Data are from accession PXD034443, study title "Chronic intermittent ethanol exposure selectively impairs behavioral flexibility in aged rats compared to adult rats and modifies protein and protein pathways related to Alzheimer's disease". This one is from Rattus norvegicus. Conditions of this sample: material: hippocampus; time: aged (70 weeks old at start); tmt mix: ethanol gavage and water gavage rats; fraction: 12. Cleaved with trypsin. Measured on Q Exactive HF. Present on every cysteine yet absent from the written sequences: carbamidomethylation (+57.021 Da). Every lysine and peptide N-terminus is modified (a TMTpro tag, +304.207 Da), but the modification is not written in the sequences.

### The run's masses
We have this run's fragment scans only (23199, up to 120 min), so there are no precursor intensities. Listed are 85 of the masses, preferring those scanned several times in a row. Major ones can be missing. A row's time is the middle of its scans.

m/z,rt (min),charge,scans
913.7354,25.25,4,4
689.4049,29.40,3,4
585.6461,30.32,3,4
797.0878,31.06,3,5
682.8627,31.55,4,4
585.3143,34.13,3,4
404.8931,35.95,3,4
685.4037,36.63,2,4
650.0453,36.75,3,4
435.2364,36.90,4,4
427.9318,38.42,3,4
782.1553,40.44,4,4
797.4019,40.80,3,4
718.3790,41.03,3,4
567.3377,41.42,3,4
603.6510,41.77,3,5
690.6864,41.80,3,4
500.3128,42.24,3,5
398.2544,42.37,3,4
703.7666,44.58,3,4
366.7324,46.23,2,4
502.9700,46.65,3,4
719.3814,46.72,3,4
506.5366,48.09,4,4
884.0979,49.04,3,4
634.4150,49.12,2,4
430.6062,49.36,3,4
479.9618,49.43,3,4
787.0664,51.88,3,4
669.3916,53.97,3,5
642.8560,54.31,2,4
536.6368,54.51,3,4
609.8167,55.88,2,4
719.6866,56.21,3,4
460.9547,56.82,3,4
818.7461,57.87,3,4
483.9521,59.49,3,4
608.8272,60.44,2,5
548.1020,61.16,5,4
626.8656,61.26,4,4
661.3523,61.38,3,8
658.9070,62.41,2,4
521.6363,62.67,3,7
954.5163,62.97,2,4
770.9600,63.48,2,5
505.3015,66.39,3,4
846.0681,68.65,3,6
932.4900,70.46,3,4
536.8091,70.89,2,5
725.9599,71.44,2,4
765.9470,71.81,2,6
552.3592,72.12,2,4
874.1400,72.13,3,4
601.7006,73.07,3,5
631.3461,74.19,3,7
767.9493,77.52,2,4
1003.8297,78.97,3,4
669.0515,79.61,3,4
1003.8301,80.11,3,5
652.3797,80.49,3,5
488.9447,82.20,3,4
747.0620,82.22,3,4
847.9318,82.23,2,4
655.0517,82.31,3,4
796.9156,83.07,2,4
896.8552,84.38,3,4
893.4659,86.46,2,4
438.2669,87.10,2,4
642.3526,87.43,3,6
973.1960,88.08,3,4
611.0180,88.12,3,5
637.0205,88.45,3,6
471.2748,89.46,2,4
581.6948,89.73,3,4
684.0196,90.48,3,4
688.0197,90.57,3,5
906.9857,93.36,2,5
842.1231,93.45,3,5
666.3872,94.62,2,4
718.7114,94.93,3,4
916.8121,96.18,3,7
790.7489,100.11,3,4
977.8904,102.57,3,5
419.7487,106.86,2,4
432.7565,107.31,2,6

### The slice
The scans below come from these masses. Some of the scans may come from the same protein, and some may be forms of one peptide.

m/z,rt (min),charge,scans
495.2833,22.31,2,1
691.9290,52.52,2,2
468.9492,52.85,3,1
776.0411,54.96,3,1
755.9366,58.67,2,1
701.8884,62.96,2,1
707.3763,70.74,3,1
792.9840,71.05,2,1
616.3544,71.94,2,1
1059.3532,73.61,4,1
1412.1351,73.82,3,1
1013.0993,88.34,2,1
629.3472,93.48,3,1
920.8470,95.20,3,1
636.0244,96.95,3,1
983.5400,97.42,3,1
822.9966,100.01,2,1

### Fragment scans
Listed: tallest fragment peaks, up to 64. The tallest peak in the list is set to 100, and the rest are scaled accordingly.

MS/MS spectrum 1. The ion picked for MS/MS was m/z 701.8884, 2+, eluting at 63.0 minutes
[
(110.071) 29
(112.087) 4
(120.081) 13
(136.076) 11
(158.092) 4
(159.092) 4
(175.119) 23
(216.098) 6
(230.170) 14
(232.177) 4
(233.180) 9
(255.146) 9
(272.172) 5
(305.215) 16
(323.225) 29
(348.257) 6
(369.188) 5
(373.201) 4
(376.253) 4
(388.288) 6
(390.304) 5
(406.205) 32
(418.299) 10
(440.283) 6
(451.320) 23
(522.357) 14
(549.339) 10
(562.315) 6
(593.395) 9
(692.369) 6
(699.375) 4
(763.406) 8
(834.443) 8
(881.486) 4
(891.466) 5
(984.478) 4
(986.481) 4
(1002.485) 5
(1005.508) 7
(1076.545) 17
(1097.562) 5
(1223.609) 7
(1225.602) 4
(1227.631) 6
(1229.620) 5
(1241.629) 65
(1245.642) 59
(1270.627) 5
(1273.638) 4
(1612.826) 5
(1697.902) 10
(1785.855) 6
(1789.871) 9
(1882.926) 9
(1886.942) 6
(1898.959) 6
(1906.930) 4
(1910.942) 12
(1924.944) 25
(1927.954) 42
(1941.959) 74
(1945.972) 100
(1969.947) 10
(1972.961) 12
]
Candidates:
1. LCSYSSIIR 0.90
Matched peaks:
112.087 Imm-R-NH3
136.076 Imm-Y
158.092 y1-NH3
175.119 y1
305.215 cleaved tag
390.304 a1
418.299 b1
984.478 b6-H2O
1002.485 b6
1097.562 b7-H2O

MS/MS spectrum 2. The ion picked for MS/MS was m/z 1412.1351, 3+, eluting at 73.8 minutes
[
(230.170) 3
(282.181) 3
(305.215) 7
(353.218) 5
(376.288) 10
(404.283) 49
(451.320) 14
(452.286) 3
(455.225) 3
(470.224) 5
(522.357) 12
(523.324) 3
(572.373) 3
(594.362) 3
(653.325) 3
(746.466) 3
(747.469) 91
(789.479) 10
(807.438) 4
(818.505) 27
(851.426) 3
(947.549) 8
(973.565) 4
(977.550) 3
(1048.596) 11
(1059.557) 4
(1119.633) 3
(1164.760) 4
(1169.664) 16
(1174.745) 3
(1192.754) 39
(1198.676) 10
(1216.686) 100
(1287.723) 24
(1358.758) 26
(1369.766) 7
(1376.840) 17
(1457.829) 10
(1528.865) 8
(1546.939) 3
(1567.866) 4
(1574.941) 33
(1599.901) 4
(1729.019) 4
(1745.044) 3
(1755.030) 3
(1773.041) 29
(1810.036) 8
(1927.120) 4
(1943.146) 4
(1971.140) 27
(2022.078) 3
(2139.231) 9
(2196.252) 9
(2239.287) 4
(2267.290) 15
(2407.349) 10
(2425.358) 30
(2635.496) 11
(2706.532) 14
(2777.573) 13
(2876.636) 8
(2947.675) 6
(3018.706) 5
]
Candidates:
1. VPATSKPSPTPTPTPAGAASPLAAVAAPATEAPQAK 0.99
Matched peaks:
282.181 PLA internal
305.215 cleaved tag
353.218 PLAA internal
376.288 a1
404.283 b1
451.320 y1
452.286 PLAAV internal
455.225 PAGAAS internal
470.224 PATEA internal
522.357 y2
523.324 PLAAVA internal
572.373 b3
747.469 y4
789.479 PATSK internal
818.505 y5
947.549 y6
1048.596 y7
1119.633 y8
1164.760 a6
1169.664 b19++
1174.745 b6-H2O
1192.754 b6
1198.676 y9-H2O
1216.686 y9
1287.723 y10
1358.758 y11
1376.840 b8
1457.829 y12
1528.865 y13
1546.939 a10
1574.941 b10
1599.901 y14
1745.044 a12
1755.030 b12-H2O
1773.041 b12
1810.036 y16
1943.146 a14
1971.140 b14
2139.231 b16
2196.252 b17
2239.287 a18
2267.290 b18
2407.349 b20-H2O
2425.358 b20
2635.496 b22
2706.532 b23
2777.573 b24
2876.636 b25
2947.675 b26
3018.706 b27

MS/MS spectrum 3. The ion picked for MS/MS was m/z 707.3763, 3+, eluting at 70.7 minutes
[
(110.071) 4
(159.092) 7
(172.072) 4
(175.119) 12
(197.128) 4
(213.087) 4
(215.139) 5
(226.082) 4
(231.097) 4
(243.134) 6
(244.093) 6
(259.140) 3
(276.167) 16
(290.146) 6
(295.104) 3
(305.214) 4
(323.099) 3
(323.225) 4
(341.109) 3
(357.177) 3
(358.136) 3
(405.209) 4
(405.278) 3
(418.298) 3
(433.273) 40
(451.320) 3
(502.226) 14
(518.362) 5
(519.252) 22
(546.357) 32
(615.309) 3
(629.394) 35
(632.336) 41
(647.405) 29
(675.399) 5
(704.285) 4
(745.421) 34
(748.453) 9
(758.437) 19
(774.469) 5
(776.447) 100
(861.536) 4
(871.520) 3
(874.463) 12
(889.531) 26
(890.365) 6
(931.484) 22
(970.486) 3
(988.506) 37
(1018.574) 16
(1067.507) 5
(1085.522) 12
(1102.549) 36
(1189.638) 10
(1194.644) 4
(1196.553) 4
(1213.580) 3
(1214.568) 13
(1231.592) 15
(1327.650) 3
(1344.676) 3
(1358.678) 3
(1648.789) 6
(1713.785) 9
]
Candidates:
1. QITELENGGEILNETR 0.99
Matched peaks:
172.072 NG internal
175.119 y1
197.128 IT-H2O internal
213.087 TE-H2O internal
215.139 IT internal
226.082 EN-H2O internal
231.097 TE internal
243.134 EL internal
244.093 EN internal
259.140 y2-NH3
276.167 y2
305.214 cleaved tag
357.177 LEN internal
358.136 ENGG internal
405.209 y3
405.278 a1
433.273 b1
502.226 y4-NH3
518.362 a2
519.252 y4
546.357 b2
615.309 y5-NH3
629.394 b3-H2O
632.336 y5
647.405 b3
745.421 y6
748.453 a4
758.437 b4-H2O
776.447 b4
861.536 a5
871.520 b5-H2O
874.463 y7
889.531 b5
931.484 y8
970.486 y9-H2O
988.506 y9
1018.574 b6
1085.522 y10-NH3
1102.549 y10
1189.638 b8
1213.580 y11-H2O
1214.568 y11-NH3
1231.592 y11
1327.650 y12-NH3
1344.676 y12
1358.678 b10-NH3

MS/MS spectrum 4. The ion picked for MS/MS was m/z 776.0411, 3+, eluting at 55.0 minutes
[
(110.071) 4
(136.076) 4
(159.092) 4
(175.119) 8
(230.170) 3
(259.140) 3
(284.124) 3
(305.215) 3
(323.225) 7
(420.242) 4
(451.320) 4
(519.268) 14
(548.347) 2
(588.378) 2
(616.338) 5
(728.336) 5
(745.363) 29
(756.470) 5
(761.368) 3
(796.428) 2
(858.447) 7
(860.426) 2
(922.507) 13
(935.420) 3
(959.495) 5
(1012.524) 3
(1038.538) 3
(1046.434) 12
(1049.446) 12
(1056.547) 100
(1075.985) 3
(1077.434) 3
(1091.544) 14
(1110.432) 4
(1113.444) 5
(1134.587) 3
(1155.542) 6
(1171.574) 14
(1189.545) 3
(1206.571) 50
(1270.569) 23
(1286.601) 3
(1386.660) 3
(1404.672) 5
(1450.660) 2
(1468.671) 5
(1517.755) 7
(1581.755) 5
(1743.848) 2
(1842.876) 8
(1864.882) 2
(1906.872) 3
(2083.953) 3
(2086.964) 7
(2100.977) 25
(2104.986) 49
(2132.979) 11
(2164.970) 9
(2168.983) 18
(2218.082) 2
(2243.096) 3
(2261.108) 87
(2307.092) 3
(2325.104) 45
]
Candidates:
1. DRGPM(+15.99)YDDPTLPEGWTR 0.99
Matched peaks:
136.076 Imm-Y
159.092 Imm-W
175.119 y1
259.140 y2-NH3
284.124 PEG internal
305.215 cleaved tag
420.242 b1
519.268 y4
548.347 a2
616.338 b3-NH3
728.336 y6-NH3
745.363 y6
858.447 y7
860.426 b5-NH3
959.495 y8
1038.538 y9-H2O
1056.547 y9
1091.544 b7-CH4SO
1155.542 b7
1171.574 y10
1206.571 b8-CH4SO
1270.569 b8
1286.601 y11
1404.672 b10-CH4SO
1450.660 b10-H2O
1468.671 b10
1517.755 b11-CH4SO
1581.755 b11
1743.848 b13-CH4SO
1842.876 y16-CH4SO
1864.882 b14
1906.872 y16

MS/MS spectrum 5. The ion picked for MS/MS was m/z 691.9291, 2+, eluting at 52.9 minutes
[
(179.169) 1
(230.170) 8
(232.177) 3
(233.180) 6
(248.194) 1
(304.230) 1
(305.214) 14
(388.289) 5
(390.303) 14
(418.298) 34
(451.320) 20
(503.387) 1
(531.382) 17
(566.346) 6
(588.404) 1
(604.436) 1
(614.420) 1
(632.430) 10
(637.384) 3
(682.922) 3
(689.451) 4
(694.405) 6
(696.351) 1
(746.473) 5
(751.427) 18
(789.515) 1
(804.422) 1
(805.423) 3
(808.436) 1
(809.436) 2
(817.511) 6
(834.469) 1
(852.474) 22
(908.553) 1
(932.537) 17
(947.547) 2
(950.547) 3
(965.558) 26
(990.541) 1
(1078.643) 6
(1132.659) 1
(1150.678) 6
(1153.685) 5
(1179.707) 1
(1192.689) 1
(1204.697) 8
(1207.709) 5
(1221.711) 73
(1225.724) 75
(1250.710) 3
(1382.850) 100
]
Candidates:
1. ILTGGADK 0.99
Matched peaks:
305.214 cleaved tag
390.303 a1
418.298 b1
451.320 y1
503.387 a2
531.382 b2
566.346 y2
604.436 a3
614.420 b3-H2O
632.430 b3
637.384 y3
682.922 precursor-H2O++
689.451 b4
694.405 y4
746.473 b5
751.427 y5
789.515 a6
817.511 b6
834.469 y6-H2O
852.474 y6
932.537 b7
947.547 y7-H2O
965.558 y7
1382.850 precursor

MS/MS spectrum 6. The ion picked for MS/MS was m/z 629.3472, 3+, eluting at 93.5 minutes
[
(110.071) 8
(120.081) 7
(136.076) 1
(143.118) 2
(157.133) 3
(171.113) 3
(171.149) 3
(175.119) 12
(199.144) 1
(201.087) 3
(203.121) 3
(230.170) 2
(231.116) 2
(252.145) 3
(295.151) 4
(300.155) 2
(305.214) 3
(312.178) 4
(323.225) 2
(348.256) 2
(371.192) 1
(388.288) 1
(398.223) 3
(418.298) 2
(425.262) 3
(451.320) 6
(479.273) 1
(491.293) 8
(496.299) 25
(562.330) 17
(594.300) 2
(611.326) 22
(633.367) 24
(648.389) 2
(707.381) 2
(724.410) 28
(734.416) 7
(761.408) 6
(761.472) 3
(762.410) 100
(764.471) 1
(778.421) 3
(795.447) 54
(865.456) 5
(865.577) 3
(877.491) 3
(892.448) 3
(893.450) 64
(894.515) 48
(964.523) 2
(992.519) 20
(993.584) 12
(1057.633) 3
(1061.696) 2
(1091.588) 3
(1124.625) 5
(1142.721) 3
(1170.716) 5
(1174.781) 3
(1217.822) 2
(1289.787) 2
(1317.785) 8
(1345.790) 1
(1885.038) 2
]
Candidates:
1. WAAEMVVALDALHR 0.99
Matched peaks:
110.071 Imm-H
143.118 VA-CO internal
171.113 VA internal
171.149 VV-CO internal
175.119 y1
199.144 VV internal
201.087 AE internal
203.121 MV-CO internal
231.116 MV internal
295.151 y2-NH3
300.155 ALD internal
305.214 cleaved tag
312.178 y2
371.192 ALDA internal
398.223 y7++
425.262 y3
479.273 y4-NH3
491.293 b1
496.299 y4
562.330 b2
594.300 y5-NH3
611.326 y5
633.367 b3
707.381 y6-NH3
724.410 y6
734.416 a4
762.410 b4
778.421 y7-NH3
795.447 y7
865.456 a5
877.491 y8-NH3
893.450 b5
894.515 y8
964.523 a6
992.519 b6
993.584 y9
1091.588 b7
1124.625 y10

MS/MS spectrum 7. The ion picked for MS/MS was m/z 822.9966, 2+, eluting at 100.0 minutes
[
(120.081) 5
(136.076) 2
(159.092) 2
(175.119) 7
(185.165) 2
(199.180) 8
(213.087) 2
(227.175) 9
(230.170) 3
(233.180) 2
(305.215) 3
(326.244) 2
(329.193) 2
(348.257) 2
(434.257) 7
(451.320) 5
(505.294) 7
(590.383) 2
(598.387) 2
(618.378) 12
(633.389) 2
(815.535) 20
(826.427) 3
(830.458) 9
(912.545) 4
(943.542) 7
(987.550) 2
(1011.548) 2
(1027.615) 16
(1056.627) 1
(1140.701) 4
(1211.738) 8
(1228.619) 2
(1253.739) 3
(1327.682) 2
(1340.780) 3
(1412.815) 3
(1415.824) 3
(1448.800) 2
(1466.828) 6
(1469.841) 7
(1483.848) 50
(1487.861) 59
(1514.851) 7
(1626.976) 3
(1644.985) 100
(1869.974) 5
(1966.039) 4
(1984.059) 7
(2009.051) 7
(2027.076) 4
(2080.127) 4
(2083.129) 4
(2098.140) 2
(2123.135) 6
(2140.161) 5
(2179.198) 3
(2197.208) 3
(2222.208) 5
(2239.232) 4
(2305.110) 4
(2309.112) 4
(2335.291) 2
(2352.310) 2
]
Candidates:
1. EALPDILTSIIR 0.99
Matched peaks:
175.119 y1
305.215 cleaved tag
434.257 b1
505.294 b2
590.383 a3
618.378 b3
815.535 y7
830.458 b5
912.545 y8-H2O
943.542 b6
1027.615 y9
1056.627 b7
1140.701 y10
1211.738 y11
1644.985 precursor

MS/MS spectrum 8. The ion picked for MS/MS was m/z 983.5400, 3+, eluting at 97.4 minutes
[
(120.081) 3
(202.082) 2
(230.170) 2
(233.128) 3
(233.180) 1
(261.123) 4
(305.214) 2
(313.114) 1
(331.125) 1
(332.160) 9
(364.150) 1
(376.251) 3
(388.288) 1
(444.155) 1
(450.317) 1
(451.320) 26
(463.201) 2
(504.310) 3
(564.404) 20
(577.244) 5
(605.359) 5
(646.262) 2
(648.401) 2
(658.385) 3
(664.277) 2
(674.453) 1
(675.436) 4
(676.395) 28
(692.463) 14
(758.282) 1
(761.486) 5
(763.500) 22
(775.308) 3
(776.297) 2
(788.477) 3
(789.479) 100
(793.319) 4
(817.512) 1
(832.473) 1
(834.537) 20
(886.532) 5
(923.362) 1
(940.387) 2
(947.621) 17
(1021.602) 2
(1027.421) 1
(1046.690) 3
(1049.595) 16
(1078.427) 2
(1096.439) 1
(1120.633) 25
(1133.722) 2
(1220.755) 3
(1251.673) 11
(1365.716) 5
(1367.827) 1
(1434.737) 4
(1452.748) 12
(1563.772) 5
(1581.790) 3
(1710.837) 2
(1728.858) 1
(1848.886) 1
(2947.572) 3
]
Candidates:
1. AQTALPYAMNSEFSSVLAAQLK 0.99
Matched peaks:
120.081 Imm-F
202.082 NS internal
233.128 PY-CO internal
261.123 PY internal
305.214 cleaved tag
313.114 NSE-H2O internal
331.125 NSE internal
332.160 PYA internal
364.150 SEF internal
376.251 b1
451.320 y1
463.201 PYAM internal
504.310 b2
564.404 y2
577.244 PYAMN internal
605.359 b3
648.401 a4
658.385 b4-H2O
664.277 PYAMNS internal
674.453 y3-H2O
675.436 y3-NH3
676.395 b4
692.463 y3
761.486 a5
763.500 y4
789.479 b5
817.512 y5-NH3
834.537 y5
886.532 b6
947.621 y6
1021.602 a7
1046.690 y7
1049.595 b7
1120.633 b8
1133.722 y8
1220.755 y9
1251.673 b9
1365.716 b10
1367.827 y10
1434.737 b11-H2O
1452.748 b11
1563.772 b12-H2O
1581.790 b12
1710.837 b13-H2O
1728.858 b13

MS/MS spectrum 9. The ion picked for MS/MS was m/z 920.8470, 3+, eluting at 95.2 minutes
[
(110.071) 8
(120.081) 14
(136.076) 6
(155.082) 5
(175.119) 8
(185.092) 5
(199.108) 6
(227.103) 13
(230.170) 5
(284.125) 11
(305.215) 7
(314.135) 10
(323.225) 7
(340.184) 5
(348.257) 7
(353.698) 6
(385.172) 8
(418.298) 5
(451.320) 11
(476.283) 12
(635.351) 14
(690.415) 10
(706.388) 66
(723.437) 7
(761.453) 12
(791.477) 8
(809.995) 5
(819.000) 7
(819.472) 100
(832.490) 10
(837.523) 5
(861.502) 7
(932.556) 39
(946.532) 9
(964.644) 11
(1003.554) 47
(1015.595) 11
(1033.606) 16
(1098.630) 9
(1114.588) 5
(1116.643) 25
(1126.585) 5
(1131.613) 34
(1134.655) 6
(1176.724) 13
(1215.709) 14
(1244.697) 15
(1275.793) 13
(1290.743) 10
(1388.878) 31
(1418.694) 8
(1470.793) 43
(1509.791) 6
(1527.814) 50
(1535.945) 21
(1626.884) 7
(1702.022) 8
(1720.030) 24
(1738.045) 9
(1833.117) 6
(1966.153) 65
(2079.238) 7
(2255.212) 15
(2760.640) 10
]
Candidates:
1. CLGAIITTVGPELQGNAATISTIR 0.98
Matched peaks:
155.082 GP internal
175.119 y1
199.108 PE-CO internal
227.103 PE internal
284.125 GPE internal
305.215 cleaved tag
340.184 PEL internal
476.283 y4
635.351 b3
690.415 y6
706.388 b4
761.453 y7
791.477 a5
819.472 b5
832.490 y8
932.556 b6
946.532 y9
1003.554 y10
1015.595 b7-H2O
1033.606 b7
1114.588 y11-NH3
1116.643 b8-H2O
1131.613 y11
1134.655 b8
1215.709 b9-H2O
1244.697 y12
1290.743 b10
1470.793 y14
1509.791 y15-H2O
1527.814 y15
1626.884 y16

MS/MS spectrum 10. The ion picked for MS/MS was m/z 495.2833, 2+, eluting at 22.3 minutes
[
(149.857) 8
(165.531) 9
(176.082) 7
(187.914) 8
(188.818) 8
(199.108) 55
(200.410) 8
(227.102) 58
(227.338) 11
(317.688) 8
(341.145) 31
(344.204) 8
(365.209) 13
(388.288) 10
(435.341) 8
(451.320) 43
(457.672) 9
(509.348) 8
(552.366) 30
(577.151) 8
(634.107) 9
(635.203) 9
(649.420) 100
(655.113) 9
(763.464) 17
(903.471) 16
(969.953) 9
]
Candidates: no reliable match

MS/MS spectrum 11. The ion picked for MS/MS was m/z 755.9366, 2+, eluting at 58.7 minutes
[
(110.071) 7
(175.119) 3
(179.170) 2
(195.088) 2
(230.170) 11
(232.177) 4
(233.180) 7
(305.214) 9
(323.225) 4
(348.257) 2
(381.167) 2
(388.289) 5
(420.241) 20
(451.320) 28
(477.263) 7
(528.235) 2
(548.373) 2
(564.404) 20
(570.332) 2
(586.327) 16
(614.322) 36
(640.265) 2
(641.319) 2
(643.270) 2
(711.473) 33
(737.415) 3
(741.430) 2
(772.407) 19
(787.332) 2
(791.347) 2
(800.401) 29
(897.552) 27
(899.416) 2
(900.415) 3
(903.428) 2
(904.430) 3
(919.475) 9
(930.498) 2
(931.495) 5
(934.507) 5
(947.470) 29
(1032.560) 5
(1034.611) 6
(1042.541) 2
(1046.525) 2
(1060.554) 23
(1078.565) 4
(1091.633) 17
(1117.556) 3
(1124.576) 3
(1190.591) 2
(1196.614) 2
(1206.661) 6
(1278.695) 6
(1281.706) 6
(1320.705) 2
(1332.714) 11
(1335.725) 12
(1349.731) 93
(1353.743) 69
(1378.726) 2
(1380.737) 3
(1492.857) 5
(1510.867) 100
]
Candidates:
1. DGHWFLK 0.99
Matched peaks:
110.071 Imm-H
305.214 cleaved tag
381.167 GHW internal
420.241 b1
451.320 y1
477.263 b2
528.235 GHWF internal
564.404 y2
586.327 a3
614.322 b3
711.473 y3
772.407 a4
800.401 b4
897.552 y4
919.475 a5
947.470 b5
1032.560 a6
1034.611 y5
1042.541 b6-H2O
1060.554 b6
1091.633 y6
1510.867 precursor

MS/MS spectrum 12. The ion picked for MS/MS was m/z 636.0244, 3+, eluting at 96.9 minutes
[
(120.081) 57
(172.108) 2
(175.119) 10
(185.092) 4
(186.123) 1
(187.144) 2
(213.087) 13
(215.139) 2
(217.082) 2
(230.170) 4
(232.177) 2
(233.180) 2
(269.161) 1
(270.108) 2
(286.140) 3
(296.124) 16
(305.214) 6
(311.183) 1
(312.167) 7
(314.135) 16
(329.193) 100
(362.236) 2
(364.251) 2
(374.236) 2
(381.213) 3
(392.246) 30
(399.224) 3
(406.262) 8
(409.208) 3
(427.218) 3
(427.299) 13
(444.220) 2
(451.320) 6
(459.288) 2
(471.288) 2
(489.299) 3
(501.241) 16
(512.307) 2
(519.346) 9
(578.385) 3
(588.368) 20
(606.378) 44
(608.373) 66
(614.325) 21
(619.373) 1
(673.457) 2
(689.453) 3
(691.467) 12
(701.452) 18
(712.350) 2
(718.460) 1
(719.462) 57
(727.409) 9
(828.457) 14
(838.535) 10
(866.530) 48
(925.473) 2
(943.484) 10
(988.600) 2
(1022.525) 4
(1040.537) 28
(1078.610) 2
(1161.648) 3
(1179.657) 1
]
Candidates:
1. TLSLFPDTLLGDPGR 0.99
Matched peaks:
120.081 Imm-F
175.119 y1
185.092 PD-CO internal
187.144 TL-CO internal
213.087 PD internal
215.139 TL internal
217.082 DT internal
270.108 GDP internal
286.140 LGD internal
296.124 PDT-H2O internal
305.214 cleaved tag
311.183 y3-H2O
312.167 y3-NH3
314.135 PDT internal
329.193 y3
399.224 LLGD internal
406.262 b1
427.218 PDTL internal
444.220 y4
501.241 y5
519.346 b2
578.385 a3
588.368 b3-H2O
606.378 b3
614.325 y6
691.467 a4
701.452 b4-H2O
719.462 b4
727.409 y7
828.457 y8
838.535 a5
866.530 b5
925.473 y9-H2O
943.484 y9
1022.525 y10-H2O
1040.537 y10
1078.610 b7
1161.648 b8-H2O
1179.657 b8

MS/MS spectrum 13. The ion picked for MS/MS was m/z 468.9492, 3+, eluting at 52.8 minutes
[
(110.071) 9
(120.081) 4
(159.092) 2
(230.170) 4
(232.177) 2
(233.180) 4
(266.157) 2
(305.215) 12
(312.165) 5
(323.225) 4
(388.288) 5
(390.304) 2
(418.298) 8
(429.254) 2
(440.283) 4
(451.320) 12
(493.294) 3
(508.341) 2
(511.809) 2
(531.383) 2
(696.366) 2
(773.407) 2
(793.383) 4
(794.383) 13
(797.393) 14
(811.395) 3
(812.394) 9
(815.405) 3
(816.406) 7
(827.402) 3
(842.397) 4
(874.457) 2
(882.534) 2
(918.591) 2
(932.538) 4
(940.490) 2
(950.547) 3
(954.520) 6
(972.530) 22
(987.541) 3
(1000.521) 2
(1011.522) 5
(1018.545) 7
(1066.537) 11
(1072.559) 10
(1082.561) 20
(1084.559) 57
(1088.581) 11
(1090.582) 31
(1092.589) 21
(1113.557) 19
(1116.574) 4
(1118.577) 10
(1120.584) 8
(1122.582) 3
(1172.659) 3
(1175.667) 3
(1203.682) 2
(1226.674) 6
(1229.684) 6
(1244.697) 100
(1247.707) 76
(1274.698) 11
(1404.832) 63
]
Candidates:
1. ILTGGADK, carrying a sodium ion in place of a proton (+21.982 Da) at an undetermined site 0.40
2. none of these 0.60
Matched peaks:
305.215 cleaved tag
390.304 a1
418.298 b1
451.320 y1
531.383 b2
773.407 y5
874.457 y6
954.520 b7
987.541 y7
1404.832 precursor

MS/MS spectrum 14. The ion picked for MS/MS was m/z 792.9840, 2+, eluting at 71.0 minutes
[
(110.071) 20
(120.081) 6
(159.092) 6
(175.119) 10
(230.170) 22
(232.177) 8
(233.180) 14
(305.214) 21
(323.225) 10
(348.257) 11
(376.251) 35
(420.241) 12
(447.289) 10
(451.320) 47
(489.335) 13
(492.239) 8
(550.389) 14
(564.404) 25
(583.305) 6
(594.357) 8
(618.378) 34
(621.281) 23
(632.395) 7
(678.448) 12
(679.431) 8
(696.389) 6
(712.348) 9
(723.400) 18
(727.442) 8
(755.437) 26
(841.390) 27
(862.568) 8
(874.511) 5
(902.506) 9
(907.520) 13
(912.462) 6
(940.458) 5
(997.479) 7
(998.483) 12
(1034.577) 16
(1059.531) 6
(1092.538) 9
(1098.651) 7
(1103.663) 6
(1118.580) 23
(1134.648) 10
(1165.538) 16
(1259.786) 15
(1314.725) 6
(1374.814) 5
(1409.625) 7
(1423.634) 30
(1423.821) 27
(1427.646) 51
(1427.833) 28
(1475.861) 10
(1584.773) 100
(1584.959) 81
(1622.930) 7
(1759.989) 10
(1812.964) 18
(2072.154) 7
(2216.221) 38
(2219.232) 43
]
Candidates:
1. AAFEALQVK 0.99
Matched peaks:
120.081 Imm-F
305.214 cleaved tag
348.257 a1
376.251 b1
447.289 b2
451.320 y1
550.389 y2
594.357 b3
678.448 y3
723.400 b4
862.568 y5
907.520 b6
1134.648 b8
1584.959 precursor

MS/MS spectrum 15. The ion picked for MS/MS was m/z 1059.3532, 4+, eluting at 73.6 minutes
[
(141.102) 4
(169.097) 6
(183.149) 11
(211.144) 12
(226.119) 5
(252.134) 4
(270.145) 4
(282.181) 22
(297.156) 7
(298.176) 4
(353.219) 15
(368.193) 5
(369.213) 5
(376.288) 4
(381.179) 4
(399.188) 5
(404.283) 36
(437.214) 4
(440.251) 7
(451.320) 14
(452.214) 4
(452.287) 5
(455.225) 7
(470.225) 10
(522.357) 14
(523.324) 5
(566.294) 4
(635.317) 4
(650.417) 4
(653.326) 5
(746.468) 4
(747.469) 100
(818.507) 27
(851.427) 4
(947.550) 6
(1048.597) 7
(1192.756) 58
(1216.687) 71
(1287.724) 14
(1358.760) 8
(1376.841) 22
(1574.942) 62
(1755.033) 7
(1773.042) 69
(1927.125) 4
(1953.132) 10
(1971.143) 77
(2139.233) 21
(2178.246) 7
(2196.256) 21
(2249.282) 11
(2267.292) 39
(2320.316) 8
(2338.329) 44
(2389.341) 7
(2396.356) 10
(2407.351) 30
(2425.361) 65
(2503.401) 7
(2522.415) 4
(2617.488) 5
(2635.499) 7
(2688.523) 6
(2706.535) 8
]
The same neutral mass as scan 2, at another charge and at about the same time. Recurring here: scan 2's y2, y4, y5, y6, y7, y9, y10 and y11.
Candidates:
1. VPATSKPSPTPTPTPAGAASPLAAVAAPATEAPQAK 0.99
Matched peaks:
141.102 PA-CO internal
169.097 PA internal
183.149 PL-CO internal
211.144 PL internal
226.119 PQ internal
252.134 PAT-H2O internal
270.145 PAT internal
282.181 PLA internal
297.156 APQ internal
298.176 SPL internal
353.219 PLAA internal
368.193 APQA internal
369.213 ASPL internal
376.288 a1
399.188 PATE internal
404.283 b1
451.320 y1
452.287 PLAAV internal
455.225 PAGAAS internal
470.225 PATEA internal
522.357 y2
523.324 PLAAVA internal
650.417 y3
747.469 y4
818.507 y5
947.550 y6
1048.597 y7
1192.756 b6
1216.687 y9
1287.724 y10
1358.760 y11
1376.841 b8
1574.942 b10
1755.033 b12-H2O
1773.042 b12
1953.132 b14-H2O
1971.143 b14
2139.233 b16
2178.246 b17-H2O
2196.256 b17
2249.282 b18-H2O
2267.292 b18
2320.316 b19-H2O
2338.329 b19
2407.351 b20-H2O
2425.361 b20
2522.415 b21
2617.488 b22-H2O
2635.499 b22
2688.523 b23-H2O
2706.535 b23

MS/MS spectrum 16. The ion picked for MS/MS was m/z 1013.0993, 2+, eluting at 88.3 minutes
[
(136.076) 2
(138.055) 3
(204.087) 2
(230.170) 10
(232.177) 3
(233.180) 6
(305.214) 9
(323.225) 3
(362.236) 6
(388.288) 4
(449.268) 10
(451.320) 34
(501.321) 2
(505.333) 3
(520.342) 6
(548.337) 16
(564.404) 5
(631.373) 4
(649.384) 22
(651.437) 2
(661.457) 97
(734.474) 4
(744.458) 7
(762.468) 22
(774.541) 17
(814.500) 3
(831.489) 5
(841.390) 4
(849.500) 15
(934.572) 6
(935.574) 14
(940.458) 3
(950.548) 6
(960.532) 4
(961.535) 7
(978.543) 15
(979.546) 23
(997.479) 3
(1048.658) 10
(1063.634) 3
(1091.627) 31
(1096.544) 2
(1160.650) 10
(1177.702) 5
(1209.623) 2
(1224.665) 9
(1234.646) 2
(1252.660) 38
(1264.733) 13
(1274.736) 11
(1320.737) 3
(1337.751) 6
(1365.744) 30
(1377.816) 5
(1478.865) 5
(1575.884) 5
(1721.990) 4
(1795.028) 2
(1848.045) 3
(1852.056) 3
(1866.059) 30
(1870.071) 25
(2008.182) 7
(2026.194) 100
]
Candidates:
1. GSVTLSEICLPLK 0.99
Matched peaks:
305.214 cleaved tag
362.236 b1
449.268 b2
451.320 y1
520.342 a3
548.337 b3
564.404 y2
631.373 b4-H2O
649.384 b4
661.457 y3
734.474 a5
744.458 b5-H2O
762.468 b5
774.541 y4
831.489 b6-H2O
849.500 b6
934.572 y5
950.548 a7
960.532 b7-H2O
978.543 b7
1063.634 a8
1091.627 b8

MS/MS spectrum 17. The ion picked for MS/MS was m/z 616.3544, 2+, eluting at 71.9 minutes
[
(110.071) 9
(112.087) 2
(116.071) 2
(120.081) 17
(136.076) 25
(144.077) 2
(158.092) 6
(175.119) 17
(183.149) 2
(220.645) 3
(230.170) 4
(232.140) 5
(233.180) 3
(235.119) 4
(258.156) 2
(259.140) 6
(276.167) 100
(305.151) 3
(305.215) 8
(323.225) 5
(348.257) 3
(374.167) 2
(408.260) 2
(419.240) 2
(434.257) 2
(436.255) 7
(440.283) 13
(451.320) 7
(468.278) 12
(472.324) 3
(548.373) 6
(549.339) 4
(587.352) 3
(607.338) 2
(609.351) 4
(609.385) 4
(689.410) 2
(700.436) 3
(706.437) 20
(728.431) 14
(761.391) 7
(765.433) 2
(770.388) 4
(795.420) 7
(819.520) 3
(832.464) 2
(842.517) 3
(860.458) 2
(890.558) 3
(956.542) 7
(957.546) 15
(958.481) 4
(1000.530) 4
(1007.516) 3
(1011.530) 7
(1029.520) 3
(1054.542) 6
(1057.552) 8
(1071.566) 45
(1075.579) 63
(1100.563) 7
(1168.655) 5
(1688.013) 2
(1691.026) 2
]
Candidates:
1. YFILDTR 0.95
Matched peaks:
112.087 Imm-R-NH3
120.081 Imm-F
136.076 Imm-Y
158.092 y1-NH3
175.119 y1
258.156 y2-H2O
259.140 y2-NH3
276.167 y2
305.215 cleaved tag
374.167 y3-NH3
440.283 a1
468.278 b1
587.352 a2
700.436 a3
728.431 b3
956.542 b5

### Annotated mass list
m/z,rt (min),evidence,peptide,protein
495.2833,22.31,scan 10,unknown,-
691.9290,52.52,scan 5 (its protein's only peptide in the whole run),ILTGGADK,Prpf19 (rests on one peptide)
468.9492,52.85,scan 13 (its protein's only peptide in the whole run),"ILTGGADK and a sodium ion in place of a proton (+21.982 Da), position not fixed by the fragments (only a guess)","Prpf19, if the peptide is right (rests on one peptide)"
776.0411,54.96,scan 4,DRGPM(+15.99)YDDPTLPEGWTR,Mecp2
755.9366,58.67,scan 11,DGHWFLK,Dlgap1
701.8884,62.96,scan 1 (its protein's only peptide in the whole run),LCSYSSIIR,Cyp7b1 (rests on one peptide)
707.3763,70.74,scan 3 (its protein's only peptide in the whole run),QITELENGGEILNETR,Gatb (rests on one peptide)
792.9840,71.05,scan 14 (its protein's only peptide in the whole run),AAFEALQVK,Lrsam1 (rests on one peptide)
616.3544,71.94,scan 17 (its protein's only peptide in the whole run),YFILDTR,Plekha1 (rests on one peptide)
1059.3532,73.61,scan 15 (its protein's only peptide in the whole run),VPATSKPSPTPTPTPAGAASPLAAVAAPATEAPQAK,Ncam1 (rests on one peptide)
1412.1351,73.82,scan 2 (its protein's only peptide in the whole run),VPATSKPSPTPTPTPAGAASPLAAVAAPATEAPQAK,Ncam1 (rests on one peptide)
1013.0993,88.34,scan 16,GSVTLSEICLPLK,Anln
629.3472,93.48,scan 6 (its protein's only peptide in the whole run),WAAEMVVALDALHR,Rps6kc1 (rests on one peptide)
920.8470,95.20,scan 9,CLGAIITTVGPELQGNAATISTIR,Heatr5b
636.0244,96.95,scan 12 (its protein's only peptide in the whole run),TLSLFPDTLLGDPGR,Kcna6 (rests on one peptide)
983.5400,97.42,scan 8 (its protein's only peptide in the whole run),AQTALPYAMNSEFSSVLAAQLK,Vamp7 (rests on one peptide)
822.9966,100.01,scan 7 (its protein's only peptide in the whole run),EALPDILTSIIR,Lonp2 (rests on one peptide)